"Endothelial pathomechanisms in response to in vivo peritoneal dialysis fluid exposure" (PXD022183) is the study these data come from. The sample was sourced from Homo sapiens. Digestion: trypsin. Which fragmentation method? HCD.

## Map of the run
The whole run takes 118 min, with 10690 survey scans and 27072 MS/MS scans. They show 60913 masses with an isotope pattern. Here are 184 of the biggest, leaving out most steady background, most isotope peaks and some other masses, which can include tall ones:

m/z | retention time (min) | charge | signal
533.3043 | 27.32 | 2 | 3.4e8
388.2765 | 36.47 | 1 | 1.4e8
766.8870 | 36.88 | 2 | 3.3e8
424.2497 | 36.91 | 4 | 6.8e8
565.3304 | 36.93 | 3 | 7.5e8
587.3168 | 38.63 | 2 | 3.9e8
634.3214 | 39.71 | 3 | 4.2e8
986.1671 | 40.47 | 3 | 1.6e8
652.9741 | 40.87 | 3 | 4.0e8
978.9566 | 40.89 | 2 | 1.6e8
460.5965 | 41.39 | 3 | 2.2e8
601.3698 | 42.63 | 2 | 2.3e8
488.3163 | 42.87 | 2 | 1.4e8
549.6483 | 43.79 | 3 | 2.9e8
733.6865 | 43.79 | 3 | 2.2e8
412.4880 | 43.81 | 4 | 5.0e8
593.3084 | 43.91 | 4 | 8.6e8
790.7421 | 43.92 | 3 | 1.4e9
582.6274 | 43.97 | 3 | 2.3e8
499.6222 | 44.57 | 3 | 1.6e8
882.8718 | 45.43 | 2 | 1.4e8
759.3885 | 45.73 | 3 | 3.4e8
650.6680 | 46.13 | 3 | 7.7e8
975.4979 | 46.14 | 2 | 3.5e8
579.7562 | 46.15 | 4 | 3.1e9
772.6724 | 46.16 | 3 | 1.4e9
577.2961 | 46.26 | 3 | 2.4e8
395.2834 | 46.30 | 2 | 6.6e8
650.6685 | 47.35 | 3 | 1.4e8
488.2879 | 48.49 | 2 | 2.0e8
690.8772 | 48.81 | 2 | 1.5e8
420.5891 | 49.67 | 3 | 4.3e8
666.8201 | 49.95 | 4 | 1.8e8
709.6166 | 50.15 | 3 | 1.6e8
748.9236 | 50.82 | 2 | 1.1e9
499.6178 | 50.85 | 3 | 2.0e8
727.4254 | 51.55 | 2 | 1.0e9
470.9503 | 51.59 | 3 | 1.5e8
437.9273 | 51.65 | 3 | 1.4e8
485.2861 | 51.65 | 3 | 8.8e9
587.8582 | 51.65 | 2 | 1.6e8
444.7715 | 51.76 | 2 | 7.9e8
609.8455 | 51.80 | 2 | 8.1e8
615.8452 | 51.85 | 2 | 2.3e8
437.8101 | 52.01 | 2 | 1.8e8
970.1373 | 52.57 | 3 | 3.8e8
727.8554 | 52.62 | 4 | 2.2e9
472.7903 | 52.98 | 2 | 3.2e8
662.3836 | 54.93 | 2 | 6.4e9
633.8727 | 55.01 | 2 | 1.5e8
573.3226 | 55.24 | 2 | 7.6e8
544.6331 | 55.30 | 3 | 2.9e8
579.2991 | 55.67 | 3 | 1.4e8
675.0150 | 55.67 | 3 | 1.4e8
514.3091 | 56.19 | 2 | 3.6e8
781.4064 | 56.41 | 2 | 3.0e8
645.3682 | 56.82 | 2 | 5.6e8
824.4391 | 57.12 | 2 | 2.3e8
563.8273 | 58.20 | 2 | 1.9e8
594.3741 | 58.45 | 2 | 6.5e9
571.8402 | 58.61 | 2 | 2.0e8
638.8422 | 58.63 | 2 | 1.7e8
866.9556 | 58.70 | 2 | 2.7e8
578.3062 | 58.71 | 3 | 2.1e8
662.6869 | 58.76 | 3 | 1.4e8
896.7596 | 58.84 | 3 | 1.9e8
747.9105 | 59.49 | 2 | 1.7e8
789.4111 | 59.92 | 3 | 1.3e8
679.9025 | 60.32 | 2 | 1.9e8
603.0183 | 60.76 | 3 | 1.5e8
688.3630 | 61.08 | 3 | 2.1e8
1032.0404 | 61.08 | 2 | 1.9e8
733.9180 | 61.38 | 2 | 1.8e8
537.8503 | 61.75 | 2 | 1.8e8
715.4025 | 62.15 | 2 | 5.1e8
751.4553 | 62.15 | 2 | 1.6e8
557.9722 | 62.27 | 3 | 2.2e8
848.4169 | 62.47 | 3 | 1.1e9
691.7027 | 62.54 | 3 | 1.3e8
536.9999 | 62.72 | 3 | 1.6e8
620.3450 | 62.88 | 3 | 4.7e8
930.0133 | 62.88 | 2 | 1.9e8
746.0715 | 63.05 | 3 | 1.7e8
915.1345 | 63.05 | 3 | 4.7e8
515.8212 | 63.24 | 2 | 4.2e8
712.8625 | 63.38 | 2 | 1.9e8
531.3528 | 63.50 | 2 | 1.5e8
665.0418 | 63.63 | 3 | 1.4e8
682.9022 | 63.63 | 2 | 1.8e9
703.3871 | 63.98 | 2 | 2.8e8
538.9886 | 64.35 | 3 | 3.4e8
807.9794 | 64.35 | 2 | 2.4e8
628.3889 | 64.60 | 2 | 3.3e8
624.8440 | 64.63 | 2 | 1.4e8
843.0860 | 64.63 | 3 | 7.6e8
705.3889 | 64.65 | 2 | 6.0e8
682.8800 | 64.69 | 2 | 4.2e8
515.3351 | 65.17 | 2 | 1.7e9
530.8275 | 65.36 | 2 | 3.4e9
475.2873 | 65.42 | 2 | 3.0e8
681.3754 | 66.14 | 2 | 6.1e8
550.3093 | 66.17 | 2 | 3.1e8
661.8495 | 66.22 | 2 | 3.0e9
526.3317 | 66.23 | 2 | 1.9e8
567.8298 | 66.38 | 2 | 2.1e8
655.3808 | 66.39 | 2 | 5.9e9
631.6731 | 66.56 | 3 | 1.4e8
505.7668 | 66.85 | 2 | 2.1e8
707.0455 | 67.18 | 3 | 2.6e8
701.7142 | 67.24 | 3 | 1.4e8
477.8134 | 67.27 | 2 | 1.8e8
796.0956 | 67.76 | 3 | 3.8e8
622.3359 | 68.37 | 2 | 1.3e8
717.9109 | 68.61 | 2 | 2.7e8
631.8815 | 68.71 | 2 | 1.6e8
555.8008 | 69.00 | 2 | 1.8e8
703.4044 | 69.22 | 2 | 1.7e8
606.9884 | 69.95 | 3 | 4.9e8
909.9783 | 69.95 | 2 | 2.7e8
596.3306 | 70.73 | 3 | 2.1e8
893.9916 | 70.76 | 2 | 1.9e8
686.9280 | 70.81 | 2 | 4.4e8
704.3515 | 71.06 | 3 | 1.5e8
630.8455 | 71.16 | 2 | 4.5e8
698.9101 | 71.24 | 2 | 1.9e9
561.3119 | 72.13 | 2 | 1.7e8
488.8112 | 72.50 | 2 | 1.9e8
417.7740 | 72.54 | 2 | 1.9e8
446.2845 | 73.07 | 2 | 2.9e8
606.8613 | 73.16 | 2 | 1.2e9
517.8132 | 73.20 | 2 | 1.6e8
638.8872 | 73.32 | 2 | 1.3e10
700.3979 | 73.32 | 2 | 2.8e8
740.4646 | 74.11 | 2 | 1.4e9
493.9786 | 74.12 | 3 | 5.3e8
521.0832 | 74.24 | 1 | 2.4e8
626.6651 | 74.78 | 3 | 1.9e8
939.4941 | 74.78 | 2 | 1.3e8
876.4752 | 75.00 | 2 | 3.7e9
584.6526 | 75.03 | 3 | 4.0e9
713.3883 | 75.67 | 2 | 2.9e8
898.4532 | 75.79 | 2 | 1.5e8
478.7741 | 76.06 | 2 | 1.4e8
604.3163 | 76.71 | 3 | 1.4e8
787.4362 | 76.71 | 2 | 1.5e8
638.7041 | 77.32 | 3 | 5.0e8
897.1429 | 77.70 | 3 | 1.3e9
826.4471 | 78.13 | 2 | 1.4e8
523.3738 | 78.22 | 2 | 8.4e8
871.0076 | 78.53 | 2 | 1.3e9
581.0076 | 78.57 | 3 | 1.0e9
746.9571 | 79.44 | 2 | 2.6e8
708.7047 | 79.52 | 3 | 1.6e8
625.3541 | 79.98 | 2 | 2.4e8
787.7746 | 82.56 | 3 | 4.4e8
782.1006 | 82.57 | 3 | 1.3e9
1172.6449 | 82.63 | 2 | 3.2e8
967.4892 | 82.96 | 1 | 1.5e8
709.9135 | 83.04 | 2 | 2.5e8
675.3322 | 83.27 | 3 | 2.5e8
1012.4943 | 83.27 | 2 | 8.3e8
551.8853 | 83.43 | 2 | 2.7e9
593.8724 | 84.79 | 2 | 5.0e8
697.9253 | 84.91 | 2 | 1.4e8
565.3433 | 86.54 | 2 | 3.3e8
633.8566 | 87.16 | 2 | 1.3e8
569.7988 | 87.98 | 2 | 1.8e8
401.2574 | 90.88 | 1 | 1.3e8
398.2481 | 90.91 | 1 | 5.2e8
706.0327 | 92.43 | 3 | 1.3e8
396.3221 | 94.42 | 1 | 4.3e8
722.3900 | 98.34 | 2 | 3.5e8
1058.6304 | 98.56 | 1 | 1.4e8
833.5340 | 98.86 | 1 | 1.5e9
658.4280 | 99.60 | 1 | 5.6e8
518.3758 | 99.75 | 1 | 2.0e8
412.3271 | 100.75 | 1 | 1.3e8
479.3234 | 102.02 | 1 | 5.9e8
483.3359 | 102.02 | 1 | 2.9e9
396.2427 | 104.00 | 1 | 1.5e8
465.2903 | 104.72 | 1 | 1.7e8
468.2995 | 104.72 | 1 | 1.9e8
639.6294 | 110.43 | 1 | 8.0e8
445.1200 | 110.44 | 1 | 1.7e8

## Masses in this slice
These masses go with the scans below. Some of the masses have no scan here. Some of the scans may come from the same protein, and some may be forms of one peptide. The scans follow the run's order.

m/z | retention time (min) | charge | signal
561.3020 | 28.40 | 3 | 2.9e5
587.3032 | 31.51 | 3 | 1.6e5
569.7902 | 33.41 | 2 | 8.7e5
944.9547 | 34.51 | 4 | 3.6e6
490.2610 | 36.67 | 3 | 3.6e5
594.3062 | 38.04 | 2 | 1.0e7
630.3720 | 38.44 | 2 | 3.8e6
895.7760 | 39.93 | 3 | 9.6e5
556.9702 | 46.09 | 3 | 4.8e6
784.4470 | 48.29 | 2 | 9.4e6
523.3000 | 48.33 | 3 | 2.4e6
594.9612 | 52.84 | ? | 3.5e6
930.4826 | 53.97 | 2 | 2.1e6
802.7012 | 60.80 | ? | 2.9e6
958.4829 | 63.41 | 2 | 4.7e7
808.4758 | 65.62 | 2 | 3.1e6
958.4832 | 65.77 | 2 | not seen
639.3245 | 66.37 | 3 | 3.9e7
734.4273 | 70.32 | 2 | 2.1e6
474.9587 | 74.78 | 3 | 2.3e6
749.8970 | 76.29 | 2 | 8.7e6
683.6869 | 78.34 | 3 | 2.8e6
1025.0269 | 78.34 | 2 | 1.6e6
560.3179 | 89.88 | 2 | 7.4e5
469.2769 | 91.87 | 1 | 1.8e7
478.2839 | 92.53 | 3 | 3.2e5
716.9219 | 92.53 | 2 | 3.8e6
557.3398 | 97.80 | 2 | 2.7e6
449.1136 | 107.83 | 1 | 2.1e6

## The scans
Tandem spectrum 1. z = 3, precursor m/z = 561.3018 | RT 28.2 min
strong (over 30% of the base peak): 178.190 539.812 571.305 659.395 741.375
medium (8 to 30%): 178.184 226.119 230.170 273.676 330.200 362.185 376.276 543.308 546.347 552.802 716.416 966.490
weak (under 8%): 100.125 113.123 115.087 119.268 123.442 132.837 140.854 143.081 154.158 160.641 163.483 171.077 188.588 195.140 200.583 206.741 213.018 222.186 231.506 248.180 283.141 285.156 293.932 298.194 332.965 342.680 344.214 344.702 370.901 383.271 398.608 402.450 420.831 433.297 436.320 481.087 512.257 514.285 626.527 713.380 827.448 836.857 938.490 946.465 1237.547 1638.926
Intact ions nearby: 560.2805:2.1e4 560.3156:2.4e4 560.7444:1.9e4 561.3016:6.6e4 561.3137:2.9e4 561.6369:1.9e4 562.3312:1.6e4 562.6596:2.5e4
Plausible peptides: {"(+229.16)-GGP(+15.99)GGP(+15.99)GPQGP(+15.99)P(+15.99)GK(+229.16)": "75%", "another sequence or form": "25%"}
From: Collagen alpha-1(III) chain (COL3A1, P02461), if the peptide is right
Annotated peaks:
  230.170 cleaved tag
  273.676 y3++
  283.141 int. GPQ
  330.200 y4++
  344.214 b2
  376.276 y1
  433.297 y2
  514.285 b4
  543.308 a5
  546.347 y3
  571.305 b5
  659.395 y4
  713.380 a7
  716.416 y5
  741.375 b7
  827.448 y6-NH3
  938.490 a9
  966.490 b9

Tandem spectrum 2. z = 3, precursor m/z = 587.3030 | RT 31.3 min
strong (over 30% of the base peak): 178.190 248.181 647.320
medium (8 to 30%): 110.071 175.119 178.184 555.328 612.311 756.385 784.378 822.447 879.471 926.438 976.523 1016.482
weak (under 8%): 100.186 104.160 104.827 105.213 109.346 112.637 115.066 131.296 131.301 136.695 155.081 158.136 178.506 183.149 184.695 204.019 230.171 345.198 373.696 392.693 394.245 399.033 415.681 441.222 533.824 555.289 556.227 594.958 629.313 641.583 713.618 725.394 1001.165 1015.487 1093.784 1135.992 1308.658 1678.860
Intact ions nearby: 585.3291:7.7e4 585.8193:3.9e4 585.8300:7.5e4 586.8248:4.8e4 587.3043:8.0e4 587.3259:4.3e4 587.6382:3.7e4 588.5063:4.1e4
Plausible peptides: {"(+229.16)-DGTSGHPGPIGP(+15.99)P(+15.99)GPR": "35%", "(+229.16)-DGTSGHPGPIGPP(+15.99)GP(+15.99)R": "35%", "another sequence or form": "30%"}
These differ only in where the modification sits.
From: Collagen alpha-1(III) chain (COL3A1, P02461), if the peptide is right
Annotated peaks under the best match:
  110.071 imm. H
  175.119 y1
  230.171 cleaved tag
  345.198 b1
  392.693 b6++
  441.222 b7++
  555.289 y5
  612.311 y6
  647.320 b5
  725.394 y7
  756.385 a6
  784.378 b6
  822.447 y8
  879.471 y9
  976.523 y10

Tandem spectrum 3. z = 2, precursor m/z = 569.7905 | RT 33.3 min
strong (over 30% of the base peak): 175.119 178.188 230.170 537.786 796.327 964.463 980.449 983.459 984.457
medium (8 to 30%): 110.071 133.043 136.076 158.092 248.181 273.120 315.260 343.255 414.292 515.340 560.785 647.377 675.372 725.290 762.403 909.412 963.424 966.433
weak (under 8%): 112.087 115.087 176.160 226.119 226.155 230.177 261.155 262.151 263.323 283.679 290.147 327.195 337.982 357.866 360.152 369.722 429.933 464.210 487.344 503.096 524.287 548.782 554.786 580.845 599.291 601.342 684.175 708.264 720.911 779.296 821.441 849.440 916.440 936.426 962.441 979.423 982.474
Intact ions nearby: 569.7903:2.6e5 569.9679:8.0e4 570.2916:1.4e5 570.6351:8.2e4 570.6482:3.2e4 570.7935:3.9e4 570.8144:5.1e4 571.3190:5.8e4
Plausible peptides: {"(+229.16)-LATC(+57.02)SSDR": "99%"}
From: Protein SEC13 homolog (SEC13, P55735)
Annotated peaks:
  112.087 imm. R-NH3
  133.043 imm. C(cam)
  158.092 y1-NH3
  175.119 y1
  230.170 cleaved tag
  273.120 y2-NH3
  290.147 y2
  315.260 a1
  343.255 b1
  360.152 y3-NH3
  414.292 b2
  464.210 y4
  487.344 a3
  515.340 b3
  560.785 precursor-H2O++
  647.377 a4
  675.372 b4
  708.264 y6-NH3
  725.290 y6
  762.403 b5
  779.296 y7-NH3
  796.327 y7
  821.441 a6
  849.440 b6
  964.463 b7

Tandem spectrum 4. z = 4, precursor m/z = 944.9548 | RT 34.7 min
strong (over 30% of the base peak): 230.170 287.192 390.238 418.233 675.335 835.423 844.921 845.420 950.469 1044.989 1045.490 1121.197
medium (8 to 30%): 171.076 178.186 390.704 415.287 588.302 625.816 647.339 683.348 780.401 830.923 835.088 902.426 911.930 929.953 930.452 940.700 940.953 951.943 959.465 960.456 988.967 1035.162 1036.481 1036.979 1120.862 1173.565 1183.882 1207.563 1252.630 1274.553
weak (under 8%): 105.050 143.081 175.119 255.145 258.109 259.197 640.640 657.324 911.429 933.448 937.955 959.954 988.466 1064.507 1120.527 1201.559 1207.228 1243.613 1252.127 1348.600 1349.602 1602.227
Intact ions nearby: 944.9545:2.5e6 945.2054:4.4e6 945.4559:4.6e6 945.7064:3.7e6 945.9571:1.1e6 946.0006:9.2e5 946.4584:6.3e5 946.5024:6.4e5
Plausible peptides: {"(+229.16)-GMP(+15.99)GSP(+15.99)GGP(+15.99)GSDGK(+229.16)P(+15.99)GPP(+15.99)GSQGESGRP(+15.99)GPP(+15.99)GPSGPR": "40%", "another sequence or form": "60%"}
From: Collagen alpha-1(III) chain (COL3A1, P02461), if the peptide is right
Annotated peaks:
  143.081 int. P(+15.99)G-CO
  171.076 int. P(+15.99)G
  175.119 y1
  230.170 cleaved tag
  255.145 y2-NH3
  258.109 int. P(+15.99)GS
  259.197 a1
  287.192 b1
  390.238 a2
  390.704 y8++
  415.287 int. GK(+229.16)
  418.233 b2
  588.302 b4
  625.816 y13++
  647.339 a5
  657.324 b5-H2O
  675.335 b5
  683.348 y7
  780.401 y8
  835.088 y24+++
  835.423 y24+++ M+1
  844.921 b14++
  845.420 b14++ M+1
  902.426 b8
  911.429 y19++
  911.930 y19++ M+1
  929.953 b16++
  930.452 b16++ M+1
  933.448 y10-NH3
  940.700 precursor-NH3++++
  940.953 precursor-NH3++++ M+1
  950.469 y10
  959.954 y20++
  960.456 y20++ M+1
  988.466 y21++
  988.967 y21++ M+1
  1036.481 y22-NH3++
  1036.979 y22-NH3++ M+1
  1044.989 y22++
  1045.490 y22++ M+1
  1120.527 y34+++
  1120.862 y34+++ M+1
  1121.197 b32+++
  1201.559 b35+++
  1243.613 y24-NH3++
  1252.127 y24++
  1252.630 y24++ M+1
  1274.553 b12

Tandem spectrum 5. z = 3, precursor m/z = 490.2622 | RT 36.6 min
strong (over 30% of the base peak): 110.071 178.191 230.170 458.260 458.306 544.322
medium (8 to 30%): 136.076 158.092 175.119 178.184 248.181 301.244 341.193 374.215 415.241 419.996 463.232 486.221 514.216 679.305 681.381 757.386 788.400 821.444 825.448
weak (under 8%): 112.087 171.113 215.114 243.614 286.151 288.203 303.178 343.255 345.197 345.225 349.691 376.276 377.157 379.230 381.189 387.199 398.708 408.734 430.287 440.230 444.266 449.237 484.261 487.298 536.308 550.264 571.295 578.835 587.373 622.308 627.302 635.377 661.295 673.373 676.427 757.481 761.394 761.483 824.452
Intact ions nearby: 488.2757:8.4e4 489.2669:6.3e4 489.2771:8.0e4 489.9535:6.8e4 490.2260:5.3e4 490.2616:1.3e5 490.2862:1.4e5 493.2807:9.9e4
Plausible peptides: {"(+229.16)-LSNEN(+0.98)HGIAQR": "95%"}
From: Inter-alpha-trypsin inhibitor heavy chain H2 (ITIH2, P19823)
Annotated peaks:
  110.071 imm. H
  112.087 imm. R-NH3
  158.092 y1-NH3
  175.119 y1
  230.170 cleaved tag
  286.151 y2-NH3
  303.178 y2
  341.193 y6++
  343.255 b1
  374.215 y3
  398.708 y7++
  430.287 b2
  463.232 b6++
  484.261 precursor-H2O+++
  487.298 y4
  673.373 b4
  681.381 y6
  788.400 b5

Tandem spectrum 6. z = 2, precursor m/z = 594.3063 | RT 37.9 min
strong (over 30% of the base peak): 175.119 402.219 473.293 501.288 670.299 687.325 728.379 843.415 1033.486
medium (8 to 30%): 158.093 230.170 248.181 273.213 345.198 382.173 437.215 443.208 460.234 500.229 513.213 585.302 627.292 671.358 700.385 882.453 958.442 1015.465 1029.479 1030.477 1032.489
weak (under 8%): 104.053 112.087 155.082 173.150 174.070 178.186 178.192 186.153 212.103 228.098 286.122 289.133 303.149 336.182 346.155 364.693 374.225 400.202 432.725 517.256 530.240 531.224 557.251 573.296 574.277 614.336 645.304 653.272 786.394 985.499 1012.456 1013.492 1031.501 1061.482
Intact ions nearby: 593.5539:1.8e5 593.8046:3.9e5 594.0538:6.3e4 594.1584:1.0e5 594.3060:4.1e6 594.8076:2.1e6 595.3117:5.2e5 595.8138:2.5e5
Plausible peptides: {"(+229.16)-DGVP(+15.99)GGPGMR": "90%"}
From: Collagen alpha-1(III) chain (COL3A1, P02461)
Annotated peaks:
  104.053 imm. M
  112.087 imm. R-NH3
  155.082 int. GP
  158.093 y1-NH3
  175.119 y1
  212.103 int. GGP
  228.098 int. P(+15.99)GG
  230.170 cleaved tag
  286.122 int. PGM
  289.133 y2-NH3
  345.198 b1
  346.155 y3-NH3
  374.225 a2
  382.173 int. P(+15.99)GGPG
  402.219 b2
  443.208 y4-NH3
  460.234 y4
  473.293 a3
  500.229 y5-NH3
  501.288 b3
  513.213 int. P(+15.99)GGPGM
  517.256 y5
  557.251 y6-NH3
  574.277 y6
  585.302 precursor-H2O++
  614.336 b4
  670.299 y7-NH3
  671.358 b5
  687.325 y7
  700.385 a6
  728.379 b6
  786.394 y8
  843.415 y9
  882.453 b8
  985.499 a9
  1013.492 b9

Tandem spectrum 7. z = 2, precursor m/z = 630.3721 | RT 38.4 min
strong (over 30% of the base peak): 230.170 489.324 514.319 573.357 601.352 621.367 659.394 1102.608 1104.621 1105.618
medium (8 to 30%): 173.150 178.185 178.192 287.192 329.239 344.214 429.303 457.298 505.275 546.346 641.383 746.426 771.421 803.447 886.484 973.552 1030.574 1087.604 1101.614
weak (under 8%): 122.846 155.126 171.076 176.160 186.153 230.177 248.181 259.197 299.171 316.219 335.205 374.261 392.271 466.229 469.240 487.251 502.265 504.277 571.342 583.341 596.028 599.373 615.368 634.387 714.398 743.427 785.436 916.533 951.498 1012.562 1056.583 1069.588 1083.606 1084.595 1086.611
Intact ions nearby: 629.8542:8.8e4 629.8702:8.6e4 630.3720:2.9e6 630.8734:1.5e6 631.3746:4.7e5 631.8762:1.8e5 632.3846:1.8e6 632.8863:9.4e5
Plausible peptides: {"(+229.16)-GGLGSP(+15.99)GP(+15.99)K(+229.16)": "90%"}
From: Collagen alpha-1(III) chain (COL3A1, P02461)
Annotated peaks:
  171.076 int. P(+15.99)G
  230.170 cleaved tag
  259.197 a1
  287.192 b1
  316.219 a2
  344.214 b2
  429.303 a3
  457.298 b3
  489.324 y2
  514.319 b4
  546.346 y3
  573.357 a5
  583.341 b5-H2O
  601.352 b5
  621.367 precursor-H2O++
  641.383 y4-H2O
  659.394 y4
  714.398 b6
  743.427 a7
  746.426 y5
  771.421 b7
  785.436 y6-H2O
  803.447 y6
  916.533 y7
  973.552 y8

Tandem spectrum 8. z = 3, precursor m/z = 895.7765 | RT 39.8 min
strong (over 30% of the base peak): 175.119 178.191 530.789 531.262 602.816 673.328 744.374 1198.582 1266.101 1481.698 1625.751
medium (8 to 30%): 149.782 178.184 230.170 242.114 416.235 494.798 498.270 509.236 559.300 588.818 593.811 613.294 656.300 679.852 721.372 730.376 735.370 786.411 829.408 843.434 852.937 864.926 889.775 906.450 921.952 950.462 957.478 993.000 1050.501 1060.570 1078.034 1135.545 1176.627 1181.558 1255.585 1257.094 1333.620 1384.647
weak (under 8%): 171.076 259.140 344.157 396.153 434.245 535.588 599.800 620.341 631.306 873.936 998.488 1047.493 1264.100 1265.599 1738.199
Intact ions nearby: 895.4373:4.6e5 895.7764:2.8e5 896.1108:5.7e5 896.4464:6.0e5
Plausible peptides: {"(+229.16)-GEDGK(+229.16)DGSPGEP(+15.99)GANGLP(+15.99)GAAGER": "75%", "another sequence or form": "25%"}
From: Collagen alpha-1(III) chain (COL3A1, P02461), if the peptide is right
Annotated peaks:
  171.076 int. P(+15.99)G
  175.119 y1
  230.170 cleaved tag
  242.114 int. GSP
  344.157 y3-NH3
  416.235 b2
  530.789 b6++
  531.262 b3
  559.300 b7++
  593.811 b8-H2O++
  599.800 y13++
  602.816 b8++
  656.300 y7-NH3
  673.328 y7
  679.852 b10++
  735.370 b11-H2O++
  744.374 b11++
  786.411 y8
  829.408 b13++
  843.434 y9
  864.926 b14++
  889.775 precursor-H2O+++
  921.952 b15++
  950.462 b16++
  957.478 y10
  998.488 b17-NH3++
  1060.570 b6
  1078.034 y21++
  1135.545 y22++
  1181.558 y13-NH3
  1198.582 y13
  1384.647 y15
  1481.698 y16
  1625.751 y18

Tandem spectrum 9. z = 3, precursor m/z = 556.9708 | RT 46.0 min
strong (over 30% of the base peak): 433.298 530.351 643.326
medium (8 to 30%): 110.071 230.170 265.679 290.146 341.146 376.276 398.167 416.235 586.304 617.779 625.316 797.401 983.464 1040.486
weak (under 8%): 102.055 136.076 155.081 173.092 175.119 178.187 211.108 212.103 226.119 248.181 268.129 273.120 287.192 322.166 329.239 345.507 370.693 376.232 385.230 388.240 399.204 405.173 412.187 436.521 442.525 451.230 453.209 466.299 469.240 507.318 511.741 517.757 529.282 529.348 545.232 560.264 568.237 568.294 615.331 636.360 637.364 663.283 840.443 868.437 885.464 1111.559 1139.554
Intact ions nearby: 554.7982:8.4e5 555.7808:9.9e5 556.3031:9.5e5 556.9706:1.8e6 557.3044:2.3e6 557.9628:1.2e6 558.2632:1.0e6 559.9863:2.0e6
Plausible peptides: {"(+229.16)-GEP(+15.99)GGPGADGVPGK(+229.16)": "90%"}
From: Collagen alpha-1(III) chain (COL3A1, P02461)
Annotated peaks:
  102.055 imm. E
  155.081 int. GP
  212.103 int. GGP
  226.119 int. PGA
  230.170 cleaved tag
  265.679 y3++
  287.192 b1
  341.146 int. PGAD
  376.276 y1
  388.240 a2
  398.167 int. PGADG
  416.235 b2
  433.298 y2
  453.209 int. P(+15.99)GGPGA
  529.282 b3
  530.351 y3
  568.294 b4-H2O
  586.304 b4
  615.331 a5
  625.316 b5-H2O
  643.326 b5
  797.401 b7
  840.443 a8
  868.437 b8
  983.464 b9
  1040.486 b10
  1111.559 a11
  1139.554 b11

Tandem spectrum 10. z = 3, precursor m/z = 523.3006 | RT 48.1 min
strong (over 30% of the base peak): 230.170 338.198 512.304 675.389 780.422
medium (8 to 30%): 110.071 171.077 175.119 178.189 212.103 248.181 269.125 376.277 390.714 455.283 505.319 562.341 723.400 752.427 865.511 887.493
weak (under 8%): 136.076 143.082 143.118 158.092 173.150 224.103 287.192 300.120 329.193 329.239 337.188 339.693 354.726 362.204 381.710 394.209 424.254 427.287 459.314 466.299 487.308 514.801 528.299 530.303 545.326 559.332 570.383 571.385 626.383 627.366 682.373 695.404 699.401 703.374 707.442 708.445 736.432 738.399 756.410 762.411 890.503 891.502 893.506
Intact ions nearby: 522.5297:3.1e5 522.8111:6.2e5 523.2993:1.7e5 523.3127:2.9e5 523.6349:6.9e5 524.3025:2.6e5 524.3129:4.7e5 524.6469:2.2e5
Plausible peptides: {"(+229.16)-GPAGPNGIP(+15.99)GEK(+229.16)": "90%"}
From: Collagen alpha-1(III) chain (COL3A1, P02461)
Annotated peaks:
  143.082 int. P(+15.99)G-CO
  171.077 int. P(+15.99)G
  212.103 int. PN
  230.170 cleaved tag
  269.125 int. GPN
  287.192 b1
  300.120 int. P(+15.99)GE
  329.193 y4-H2O++
  338.198 y4++
  376.277 y1
  427.287 a3
  455.283 b3
  487.308 y2-H2O
  505.319 y2
  512.304 b4
  562.341 y3
  675.389 y4
  695.404 a6
  723.400 b6
  752.427 a7
  762.411 b7-H2O
  780.422 b7
  865.511 a8
  893.506 b8

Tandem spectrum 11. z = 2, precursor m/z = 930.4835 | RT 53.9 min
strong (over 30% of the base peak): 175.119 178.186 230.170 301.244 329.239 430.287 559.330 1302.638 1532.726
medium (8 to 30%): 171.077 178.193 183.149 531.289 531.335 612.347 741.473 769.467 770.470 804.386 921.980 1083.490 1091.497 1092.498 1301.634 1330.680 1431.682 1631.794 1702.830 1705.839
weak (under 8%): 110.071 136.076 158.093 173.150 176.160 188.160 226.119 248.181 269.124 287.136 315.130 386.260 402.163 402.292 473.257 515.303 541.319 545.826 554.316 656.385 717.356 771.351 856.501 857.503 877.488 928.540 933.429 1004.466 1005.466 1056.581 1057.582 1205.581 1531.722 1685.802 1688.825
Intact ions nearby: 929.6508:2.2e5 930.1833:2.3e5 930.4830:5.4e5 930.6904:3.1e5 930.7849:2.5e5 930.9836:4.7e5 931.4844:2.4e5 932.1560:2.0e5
Plausible peptides: {"(+229.16)-VTEPISAESGEQVER": "99%"}
From: Apolipoprotein L1 (APOL1, O14791)
Annotated peaks:
  158.093 y1-NH3
  175.119 y1
  230.170 cleaved tag
  287.136 y2-NH3
  301.244 a1
  315.130 int. GEQ
  329.239 b1
  402.163 int. SGEQ
  402.292 a2
  430.287 b2
  531.289 y4
  531.335 a3
  541.319 b3-H2O
  559.330 b3
  656.385 b4
  717.356 y6
  741.473 a5
  769.467 b5
  770.470 b5 M+1
  804.386 y7
  856.501 b6
  857.503 b6 M+1
  933.429 y8
  1004.466 y9
  1005.466 y9 M+1
  1056.581 b8
  1091.497 y10
  1092.498 y10 M+1
  1301.634 y12
  1531.722 y14

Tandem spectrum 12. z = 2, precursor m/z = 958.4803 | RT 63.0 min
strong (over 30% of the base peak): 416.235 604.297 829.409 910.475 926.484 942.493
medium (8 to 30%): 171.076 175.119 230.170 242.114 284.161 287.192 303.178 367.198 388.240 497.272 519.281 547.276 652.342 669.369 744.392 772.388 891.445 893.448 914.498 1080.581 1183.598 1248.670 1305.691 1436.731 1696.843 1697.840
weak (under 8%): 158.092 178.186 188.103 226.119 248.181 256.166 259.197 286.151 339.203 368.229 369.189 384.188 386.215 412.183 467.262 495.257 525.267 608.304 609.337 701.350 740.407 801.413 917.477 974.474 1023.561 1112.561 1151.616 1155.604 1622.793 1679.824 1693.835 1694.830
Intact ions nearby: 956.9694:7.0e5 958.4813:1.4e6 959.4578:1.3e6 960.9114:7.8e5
Plausible peptides: {"(+229.16)-GEMGPAGIP(+15.99)GAP(+15.99)GLM(+15.99)GAR": "75%", "another sequence or form": "25%"}
From: Collagen alpha-1(III) chain (COL3A1, P02461), if the peptide is right
Annotated peaks:
  158.092 y1-NH3
  171.076 int. P(+15.99)G
  175.119 y1
  226.119 int. GPA
  230.170 cleaved tag
  242.114 int. P(+15.99)GA
  259.197 a1
  284.161 int. GIP(+15.99)
  286.151 y3-NH3
  287.192 b1
  303.178 y3
  339.203 int. PAGI
  386.215 y4-CH4SO
  388.240 a2
  412.183 int. P(+15.99)GAP(+15.99)G
  416.235 b2
  519.281 a3
  525.267 int. P(+15.99)GAP(+15.99)GL
  547.276 b3
  604.297 b4
  669.369 y7-CH4SO
  701.350 b5
  740.407 y8-CH4SO
  744.392 a6
  772.388 b6
  801.413 a7
  829.409 b7
  910.475 y10-CH4SO
  914.498 a8
  926.484 precursor-CH4SO++
  942.493 b8
  974.474 y10
  1023.561 y11-CH4SO
  1080.581 y12-CH4SO
  1112.561 b10
  1151.616 y13-CH4SO
  1155.604 a11
  1183.598 b11
  1248.670 y14-CH4SO
  1305.691 y15-CH4SO
  1436.731 y16-CH4SO

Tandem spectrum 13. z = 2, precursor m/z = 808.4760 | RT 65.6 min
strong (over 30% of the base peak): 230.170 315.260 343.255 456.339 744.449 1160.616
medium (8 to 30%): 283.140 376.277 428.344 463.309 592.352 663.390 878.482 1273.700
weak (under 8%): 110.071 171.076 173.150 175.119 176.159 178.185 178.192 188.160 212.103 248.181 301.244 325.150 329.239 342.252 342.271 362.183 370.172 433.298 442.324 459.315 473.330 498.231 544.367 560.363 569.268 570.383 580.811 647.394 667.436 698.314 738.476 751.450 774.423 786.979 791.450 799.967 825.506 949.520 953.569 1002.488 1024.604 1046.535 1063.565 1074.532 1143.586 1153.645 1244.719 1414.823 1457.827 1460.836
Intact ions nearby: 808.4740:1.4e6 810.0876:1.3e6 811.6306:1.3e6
Plausible peptides: {"(+229.16)-ILPGGSAQETGK(+229.16)": "35%", "(+229.16)-ILPGGSAEQTGK(+229.16)": "35%", "another sequence or form": "30%"}
The peaks leave doubt about the order of one residue pair.
Annotated peaks under the best match:
  212.103 int. PGG
  230.170 cleaved tag
  315.260 a1
  343.255 b1
  370.172 int. PGGSA
  376.277 y1
  428.344 a2
  433.298 y2
  456.339 b2
  498.231 int. PGGSAQ
  580.811 y10++
  663.390 y4
  667.436 b5
  774.423 y5-NH3
  791.450 y5
  799.967 precursor-NH3++
  825.506 b7
  949.520 y7
  953.569 b8
  1046.535 y9-NH3
  1063.565 y9
  1143.586 y10-NH3
  1160.616 y10
  1273.700 y11

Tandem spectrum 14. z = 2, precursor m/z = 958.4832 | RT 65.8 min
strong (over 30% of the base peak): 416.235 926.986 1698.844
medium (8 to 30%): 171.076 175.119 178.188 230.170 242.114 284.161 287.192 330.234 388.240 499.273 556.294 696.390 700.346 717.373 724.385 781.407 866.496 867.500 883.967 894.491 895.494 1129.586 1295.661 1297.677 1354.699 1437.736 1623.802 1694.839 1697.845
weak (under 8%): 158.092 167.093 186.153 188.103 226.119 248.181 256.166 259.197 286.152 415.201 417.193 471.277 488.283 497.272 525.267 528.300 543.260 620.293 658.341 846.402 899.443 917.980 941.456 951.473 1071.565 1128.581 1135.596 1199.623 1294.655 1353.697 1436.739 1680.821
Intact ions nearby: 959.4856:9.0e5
Plausible peptides: {"(+229.16)-GEM(+15.99)GPAGIP(+15.99)GAP(+15.99)GLMGAR": "70%", "another sequence or form": "30%"}
From: Collagen alpha-1(III) chain (COL3A1, P02461), if the peptide is right
Annotated peaks:
  158.092 y1-NH3
  175.119 y1
  226.119 int. GPA
  230.170 cleaved tag
  242.114 int. P(+15.99)GA
  259.197 a1
  284.161 int. GIP(+15.99)
  286.152 y3-NH3
  287.192 b1
  388.240 a2
  415.201 int. P(+15.99)GLM
  416.235 b2
  417.193 y4-NH3
  499.273 b3-CH4SO
  525.267 int. P(+15.99)GAP(+15.99)GL
  543.260 int. P(+15.99)GLMGA
  556.294 b4-CH4SO
  620.293 b4
  700.346 y7-NH3
  717.373 y7
  724.385 b6-CH4SO
  781.407 b7-CH4SO
  894.491 b8-CH4SO
  941.456 y10-NH3
  1071.565 y11
  1128.581 y12
  1129.586 y12 M+1
  1135.596 b11-CH4SO
  1199.623 y13
  1353.697 y15
  1436.739 y16-CH4SO

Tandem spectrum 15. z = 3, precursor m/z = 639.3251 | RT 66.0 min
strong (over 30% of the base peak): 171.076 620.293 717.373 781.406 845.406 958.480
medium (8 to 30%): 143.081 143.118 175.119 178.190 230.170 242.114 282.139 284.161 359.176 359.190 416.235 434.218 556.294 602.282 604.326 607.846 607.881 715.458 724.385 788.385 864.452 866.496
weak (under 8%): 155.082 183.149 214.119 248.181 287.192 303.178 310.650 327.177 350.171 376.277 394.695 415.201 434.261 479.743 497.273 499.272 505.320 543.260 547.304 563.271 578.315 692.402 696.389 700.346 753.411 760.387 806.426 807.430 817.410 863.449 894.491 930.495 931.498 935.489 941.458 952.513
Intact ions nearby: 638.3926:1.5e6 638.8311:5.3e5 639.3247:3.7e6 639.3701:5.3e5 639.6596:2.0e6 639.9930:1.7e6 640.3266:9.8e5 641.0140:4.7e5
Plausible peptides: {"(+229.16)-GEM(+15.99)GPAGIP(+15.99)GAP(+15.99)GLMGAR": "70%", "another sequence or form": "30%"}
From: Collagen alpha-1(III) chain (COL3A1, P02461), if the peptide is right
Annotated peaks:
  143.081 int. P(+15.99)G-CO
  155.082 int. GP
  171.076 int. P(+15.99)G
  175.119 y1
  230.170 cleaved tag
  242.114 int. P(+15.99)GA
  284.161 int. GIP(+15.99)
  287.192 b1
  303.178 y3
  359.176 int. GLMG
  359.190 y7++
  415.201 int. P(+15.99)GLM
  416.235 b2
  434.218 y4
  479.743 y10++
  499.272 b3-CH4SO
  543.260 int. P(+15.99)GLMGA
  547.304 y5
  556.294 b4-CH4SO
  563.271 b3
  602.282 b4-H2O
  604.326 y6
  620.293 b4
  700.346 y7-NH3
  717.373 y7
  724.385 b6-CH4SO
  760.387 a6
  781.406 b7-CH4SO
  788.385 b6
  817.410 a7
  845.406 b7
  894.491 b8-CH4SO
  930.495 a8
  931.498 a8 M+1
  941.458 y10-NH3
  958.480 b8

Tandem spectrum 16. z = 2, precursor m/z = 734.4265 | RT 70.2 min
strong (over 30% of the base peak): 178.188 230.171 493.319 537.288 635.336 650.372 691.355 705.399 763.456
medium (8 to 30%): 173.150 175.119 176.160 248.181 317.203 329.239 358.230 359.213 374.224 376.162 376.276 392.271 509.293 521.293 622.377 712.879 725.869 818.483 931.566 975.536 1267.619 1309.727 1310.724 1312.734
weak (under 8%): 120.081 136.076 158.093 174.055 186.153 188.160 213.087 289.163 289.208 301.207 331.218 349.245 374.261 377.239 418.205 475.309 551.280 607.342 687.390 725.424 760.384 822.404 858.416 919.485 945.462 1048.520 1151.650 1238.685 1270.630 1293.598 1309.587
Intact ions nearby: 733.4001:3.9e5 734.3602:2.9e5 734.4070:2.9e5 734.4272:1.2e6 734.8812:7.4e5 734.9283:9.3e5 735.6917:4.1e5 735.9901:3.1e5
Plausible peptides: unidentified

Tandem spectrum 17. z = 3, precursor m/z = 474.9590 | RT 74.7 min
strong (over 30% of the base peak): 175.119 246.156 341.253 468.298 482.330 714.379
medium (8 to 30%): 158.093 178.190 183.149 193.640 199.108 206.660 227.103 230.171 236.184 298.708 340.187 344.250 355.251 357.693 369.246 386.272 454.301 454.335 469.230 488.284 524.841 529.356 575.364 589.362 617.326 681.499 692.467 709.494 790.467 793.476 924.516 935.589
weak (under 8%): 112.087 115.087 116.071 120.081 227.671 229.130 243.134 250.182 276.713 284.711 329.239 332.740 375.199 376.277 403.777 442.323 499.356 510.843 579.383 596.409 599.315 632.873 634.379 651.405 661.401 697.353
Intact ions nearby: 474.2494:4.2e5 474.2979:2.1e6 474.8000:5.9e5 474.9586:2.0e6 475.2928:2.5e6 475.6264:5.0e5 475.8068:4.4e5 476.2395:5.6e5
Plausible peptides: {"(+229.16)-RIPIPELEAR": "99%"}
From: Mitochondrial-processing peptidase subunit beta (PMPCB, O75439)
Annotated peaks:
  112.087 imm. R-NH3
  158.093 y1-NH3
  175.119 y1
  193.640 b1++
  199.108 int. PE-CO
  227.103 int. PE
  229.130 y2-NH3
  230.171 cleaved tag
  243.134 int. EL
  246.156 y2
  250.182 b2++
  298.708 b3++
  340.187 int. IPE
  355.251 b4++
  357.693 y6++
  375.199 y3
  386.272 b1
  403.777 b5++
  468.298 b6++
  469.230 int. PELE
  482.330 b2-NH3
  488.284 y4
  499.356 b2
  524.841 b7++
  579.383 b3-NH3
  589.362 b8++
  596.409 b3
  599.315 y5-H2O
  617.326 y5
  681.499 a4
  692.467 b4-NH3
  697.353 y6-NH3
  709.494 b4
  714.379 y6
  924.516 y8
  935.589 b6

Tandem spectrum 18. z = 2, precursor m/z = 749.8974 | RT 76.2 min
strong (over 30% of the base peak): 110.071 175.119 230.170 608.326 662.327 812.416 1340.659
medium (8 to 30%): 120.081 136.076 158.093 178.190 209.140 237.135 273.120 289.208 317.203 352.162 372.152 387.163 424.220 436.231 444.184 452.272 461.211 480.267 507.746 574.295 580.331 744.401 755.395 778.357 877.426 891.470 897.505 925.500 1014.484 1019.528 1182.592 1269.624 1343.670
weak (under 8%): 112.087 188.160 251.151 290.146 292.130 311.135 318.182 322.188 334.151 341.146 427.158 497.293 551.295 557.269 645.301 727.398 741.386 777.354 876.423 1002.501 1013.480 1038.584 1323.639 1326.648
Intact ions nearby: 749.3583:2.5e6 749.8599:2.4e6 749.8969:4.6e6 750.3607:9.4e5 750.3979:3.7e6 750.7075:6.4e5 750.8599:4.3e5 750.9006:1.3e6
Plausible peptides: {"(+229.16)-SYQFGIIGNDR": "99%"}
From: 182 kDa tankyrase-1-binding protein (TNKS1BP1, Q9C0C2)
Annotated peaks:
  112.087 imm. R-NH3
  120.081 imm. F
  136.076 imm. Y
  158.093 y1-NH3
  175.119 y1
  230.170 cleaved tag
  273.120 y2-NH3
  289.208 a1
  290.146 y2
  292.130 int. YQ
  317.203 b1
  318.182 int. FGI
  387.163 y3-NH3
  444.184 y4-NH3
  452.272 a2
  461.211 y4
  480.267 b2
  557.269 y5-NH3
  574.295 y5
  580.331 a3
  608.326 b3
  727.398 a4
  741.386 precursor-NH3++
  744.401 y7
  755.395 b4
  812.416 b5
  891.470 y8
  897.505 a6
  925.500 b6
  1002.501 y9-NH3
  1019.528 y9
  1038.584 b7
  1182.592 y10

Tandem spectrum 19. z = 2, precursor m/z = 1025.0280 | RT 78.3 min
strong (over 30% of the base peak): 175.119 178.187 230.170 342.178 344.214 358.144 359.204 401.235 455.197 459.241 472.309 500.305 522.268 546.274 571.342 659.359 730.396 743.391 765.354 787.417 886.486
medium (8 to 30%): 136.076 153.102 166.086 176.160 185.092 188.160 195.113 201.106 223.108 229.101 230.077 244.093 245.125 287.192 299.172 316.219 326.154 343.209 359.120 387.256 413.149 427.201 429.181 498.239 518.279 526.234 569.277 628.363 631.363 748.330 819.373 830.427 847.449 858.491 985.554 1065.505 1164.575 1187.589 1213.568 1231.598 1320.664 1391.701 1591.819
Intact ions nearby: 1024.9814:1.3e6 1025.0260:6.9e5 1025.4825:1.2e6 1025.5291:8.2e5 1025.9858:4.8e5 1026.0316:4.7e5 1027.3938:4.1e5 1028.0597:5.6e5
Plausible peptides: {"(+229.16)-NDSLAGVVIADNEYPSR": "99%"}
From: Synaptobrevin homolog YKT6 (YKT6, O15498)
Annotated peaks:
  136.076 imm. Y
  175.119 y1
  185.092 int. PS
  230.077 int. DN
  230.170 cleaved tag
  244.093 int. NE
  245.125 y2-NH3
  316.219 a1
  342.178 y3-NH3
  344.214 b1
  359.120 int. DNE
  359.204 y3
  459.241 b2
  518.279 a3
  522.268 y4
  546.274 b3
  631.363 a4
  659.359 b4
  730.396 b5
  743.391 y14-H2O++
  748.330 y6-NH3
  765.354 y6
  787.417 b6
  858.491 a7
  886.486 b7
  985.554 b8

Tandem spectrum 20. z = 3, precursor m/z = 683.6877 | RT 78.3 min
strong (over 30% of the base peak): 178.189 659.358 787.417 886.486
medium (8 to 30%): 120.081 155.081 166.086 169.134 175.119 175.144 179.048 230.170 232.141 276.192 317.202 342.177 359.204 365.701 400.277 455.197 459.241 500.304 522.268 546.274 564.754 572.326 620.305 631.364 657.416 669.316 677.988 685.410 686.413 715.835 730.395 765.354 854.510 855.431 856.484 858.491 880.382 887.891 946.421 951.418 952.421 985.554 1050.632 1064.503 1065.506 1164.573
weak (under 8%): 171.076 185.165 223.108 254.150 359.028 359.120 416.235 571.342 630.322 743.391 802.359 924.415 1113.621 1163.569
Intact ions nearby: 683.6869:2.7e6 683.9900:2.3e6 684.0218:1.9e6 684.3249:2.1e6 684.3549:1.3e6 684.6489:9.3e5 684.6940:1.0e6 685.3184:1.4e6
Same neutral mass as scan 19, at another charge and at about the same time. The peaks in common include that scan's b5, b6, b7, b8, y1, y3, y4 and y6.
Plausible peptides: {"(+229.16)-NDSLAGVVIADNEYPSR": "99%"}
From: Synaptobrevin homolog YKT6 (YKT6, O15498)
Annotated peaks:
  175.119 y1
  230.170 cleaved tag
  342.177 y3-NH3
  359.120 int. DNE
  359.204 y3
  459.241 b2
  522.268 y4
  546.274 b3
  631.364 a4
  659.358 b4
  730.395 b5
  743.391 y14-H2O++
  765.354 y6
  787.417 b6
  858.491 a7
  880.382 y7
  886.486 b7
  951.418 y8
  952.421 y8 M+1
  985.554 b8
  1064.503 y9
  1065.506 y9 M+1
  1163.569 y10
  1164.573 y10 M+1

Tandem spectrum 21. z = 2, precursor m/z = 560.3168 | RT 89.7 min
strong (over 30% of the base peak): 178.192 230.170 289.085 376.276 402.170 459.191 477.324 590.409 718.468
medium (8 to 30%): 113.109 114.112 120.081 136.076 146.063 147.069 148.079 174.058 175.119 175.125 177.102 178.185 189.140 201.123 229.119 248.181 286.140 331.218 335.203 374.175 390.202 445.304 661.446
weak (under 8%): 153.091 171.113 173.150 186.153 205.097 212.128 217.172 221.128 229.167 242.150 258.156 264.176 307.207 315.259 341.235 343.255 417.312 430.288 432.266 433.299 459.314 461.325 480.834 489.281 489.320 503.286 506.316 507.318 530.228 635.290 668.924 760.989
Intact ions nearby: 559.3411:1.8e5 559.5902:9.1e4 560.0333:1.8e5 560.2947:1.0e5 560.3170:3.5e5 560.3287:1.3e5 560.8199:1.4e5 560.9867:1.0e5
Plausible peptides: {"(+42.01)-MDLGAITK(+229.16)": "99%"}
From: Phosphoacetylglucosamine mutase (PGM3, O95394)
Annotated peaks:
  146.063 a1
  171.113 int. LG
  174.058 b1
  201.123 int. DL-CO
  229.119 int. DL
  230.170 cleaved tag
  242.150 int. LGA
  286.140 int. DLG
  289.085 b2
  374.175 a3
  376.276 y1
  402.170 b3
  459.191 b4
  459.314 y2-H2O
  477.324 y2
  530.228 b5
  590.409 y3
  661.446 y4
  718.468 y5

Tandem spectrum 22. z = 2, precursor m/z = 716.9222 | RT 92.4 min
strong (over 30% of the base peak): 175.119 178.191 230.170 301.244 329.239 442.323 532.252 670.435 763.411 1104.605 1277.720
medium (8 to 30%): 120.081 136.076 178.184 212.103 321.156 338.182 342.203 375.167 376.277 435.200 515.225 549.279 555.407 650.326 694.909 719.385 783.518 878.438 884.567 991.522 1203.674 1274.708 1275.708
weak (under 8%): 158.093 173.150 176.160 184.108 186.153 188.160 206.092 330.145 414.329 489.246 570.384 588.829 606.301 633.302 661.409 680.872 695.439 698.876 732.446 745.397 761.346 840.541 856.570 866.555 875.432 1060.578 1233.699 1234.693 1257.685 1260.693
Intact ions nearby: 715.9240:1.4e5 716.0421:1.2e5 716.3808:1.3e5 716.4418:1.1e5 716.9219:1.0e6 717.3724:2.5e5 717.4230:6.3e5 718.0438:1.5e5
Plausible peptides: {"(+229.16)-VILDLTPNYR": "99%"}
From: Amino acid transporter heavy chain SLC3A2 (SLC3A2, P08195)
Annotated peaks:
  136.076 imm. Y
  158.093 y1-NH3
  175.119 y1
  184.108 int. PN-CO
  212.103 int. PN
  230.170 cleaved tag
  301.244 a1
  321.156 y2-NH3
  329.239 b1
  338.182 y2
  342.203 int. ILD
  375.167 int. PNY
  414.329 a2
  435.200 y3-NH3
  442.323 b2
  532.252 y4-NH3
  549.279 y4
  555.407 b3
  633.302 y5-NH3
  650.326 y5
  670.435 b4
  745.397 y6-H2O
  763.411 y6
  783.518 b5
  856.570 a6
  866.555 b6-H2O
  878.438 y7
  884.567 b6
  991.522 y8
  1104.605 y9

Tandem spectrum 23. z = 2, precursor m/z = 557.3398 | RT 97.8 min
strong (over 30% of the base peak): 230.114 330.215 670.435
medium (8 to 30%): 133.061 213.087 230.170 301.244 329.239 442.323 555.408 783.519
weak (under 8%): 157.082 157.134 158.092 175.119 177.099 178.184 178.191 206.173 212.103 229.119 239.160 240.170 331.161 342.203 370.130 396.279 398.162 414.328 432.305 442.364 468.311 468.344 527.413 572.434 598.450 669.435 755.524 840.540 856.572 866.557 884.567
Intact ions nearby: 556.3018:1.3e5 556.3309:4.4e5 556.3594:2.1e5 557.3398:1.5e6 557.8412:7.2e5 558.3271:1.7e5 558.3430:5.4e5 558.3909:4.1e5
Compared with scan 22, this peptide measures about 319.16 Da lighter. Shared peaks include that scan's b1, b2, b3, b4, b5 and b6. Shifted by that mass: scan 22's y4 to 230.114 (y2 here), y5 to 331.161 (y3 here).
Plausible peptides: {"(+229.16)-VILDLTPN": "99%"}
From: Amino acid transporter heavy chain SLC3A2 (SLC3A2, P08195)
Annotated peaks:
  133.061 y1
  212.103 y2-H2O
  213.087 y2-NH3
  229.119 int. LD
  230.114 y2
  230.170 cleaved tag
  301.244 a1
  329.239 b1
  331.161 y3
  342.203 int. ILD
  414.328 a2
  442.323 b2
  527.413 a3
  555.408 b3
  670.435 b4
  755.524 a5
  783.519 b5
  856.572 a6
  866.557 b6-H2O
  884.567 b6

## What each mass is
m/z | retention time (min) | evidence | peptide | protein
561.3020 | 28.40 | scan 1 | (+229.16)-GGP(+15.99)GGP(+15.99)GPQGP(+15.99)P(+15.99)GK(+229.16) (uncertain) | COL3A1, if the peptide is right
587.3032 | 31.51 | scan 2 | (+229.16)-DGTSGHPGPIGP(+15.99)P(+15.99)GPR (only a guess) | COL3A1, if the peptide is right
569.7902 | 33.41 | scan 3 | (+229.16)-LATC(+57.02)SSDR | SEC13
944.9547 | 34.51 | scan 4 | (+229.16)-GMP(+15.99)GSP(+15.99)GGP(+15.99)GSDGK(+229.16)P(+15.99)GPP(+15.99)GSQGESGRP(+15.99)GPP(+15.99)GPSGPR (only a guess) | COL3A1, if the peptide is right
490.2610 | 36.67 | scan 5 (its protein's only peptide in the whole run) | (+229.16)-LSNEN(+0.98)HGIAQR | ITIH2 (rests on one peptide)
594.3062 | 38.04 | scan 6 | (+229.16)-DGVP(+15.99)GGPGMR | COL3A1
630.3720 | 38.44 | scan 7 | (+229.16)-GGLGSP(+15.99)GP(+15.99)K(+229.16) | COL3A1
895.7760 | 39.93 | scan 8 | (+229.16)-GEDGK(+229.16)DGSPGEP(+15.99)GANGLP(+15.99)GAAGER (uncertain) | COL3A1, if the peptide is right
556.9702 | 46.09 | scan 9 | (+229.16)-GEP(+15.99)GGPGADGVPGK(+229.16) | COL3A1
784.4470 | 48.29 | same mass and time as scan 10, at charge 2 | (+229.16)-GPAGPNGIP(+15.99)GEK(+229.16) | COL3A1
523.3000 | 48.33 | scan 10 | (+229.16)-GPAGPNGIP(+15.99)GEK(+229.16) | COL3A1
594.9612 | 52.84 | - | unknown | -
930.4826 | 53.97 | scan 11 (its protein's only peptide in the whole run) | (+229.16)-VTEPISAESGEQVER | APOL1 (rests on one peptide)
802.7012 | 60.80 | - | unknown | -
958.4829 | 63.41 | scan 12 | (+229.16)-GEMGPAGIP(+15.99)GAP(+15.99)GLM(+15.99)GAR (uncertain) | COL3A1, if the peptide is right
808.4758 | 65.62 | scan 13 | (+229.16)-ILPGGSAQETGK(+229.16) (only a guess) | -
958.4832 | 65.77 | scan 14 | (+229.16)-GEM(+15.99)GPAGIP(+15.99)GAP(+15.99)GLMGAR (uncertain) | COL3A1, if the peptide is right
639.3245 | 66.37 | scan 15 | (+229.16)-GEM(+15.99)GPAGIP(+15.99)GAP(+15.99)GLMGAR (uncertain) | COL3A1, if the peptide is right
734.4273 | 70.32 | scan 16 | unknown | -
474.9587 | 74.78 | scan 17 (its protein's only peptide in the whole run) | (+229.16)-RIPIPELEAR | PMPCB (rests on one peptide)
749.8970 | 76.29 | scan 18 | (+229.16)-SYQFGIIGNDR | TNKS1BP1
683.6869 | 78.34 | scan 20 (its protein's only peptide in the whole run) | (+229.16)-NDSLAGVVIADNEYPSR | YKT6 (rests on one peptide)
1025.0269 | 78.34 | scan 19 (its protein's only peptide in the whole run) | (+229.16)-NDSLAGVVIADNEYPSR | YKT6 (rests on one peptide)
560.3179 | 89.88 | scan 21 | (+42.01)-MDLGAITK(+229.16) | PGM3
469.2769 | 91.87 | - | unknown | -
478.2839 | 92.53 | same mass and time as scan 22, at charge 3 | (+229.16)-VILDLTPNYR | SLC3A2
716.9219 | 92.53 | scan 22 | (+229.16)-VILDLTPNYR | SLC3A2
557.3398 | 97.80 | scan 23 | (+229.16)-VILDLTPN | SLC3A2
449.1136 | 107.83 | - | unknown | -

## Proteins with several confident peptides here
- Scans 6, 7, 9 and 10: 4 peptides of Collagen alpha-1(III) chain (COL3A1, P02461). These scans cover residues 492-503, 527-536, 732-740 and 744-757 of its 1466 residues. Scans 1, 2, 4, 8, 12, 14 and 15 may belong here too.
- Scans 22 and 23: 2 peptides of Amino acid transporter heavy chain SLC3A2 (SLC3A2, P08195). These scans cover residues 304-313 of its 630 residues.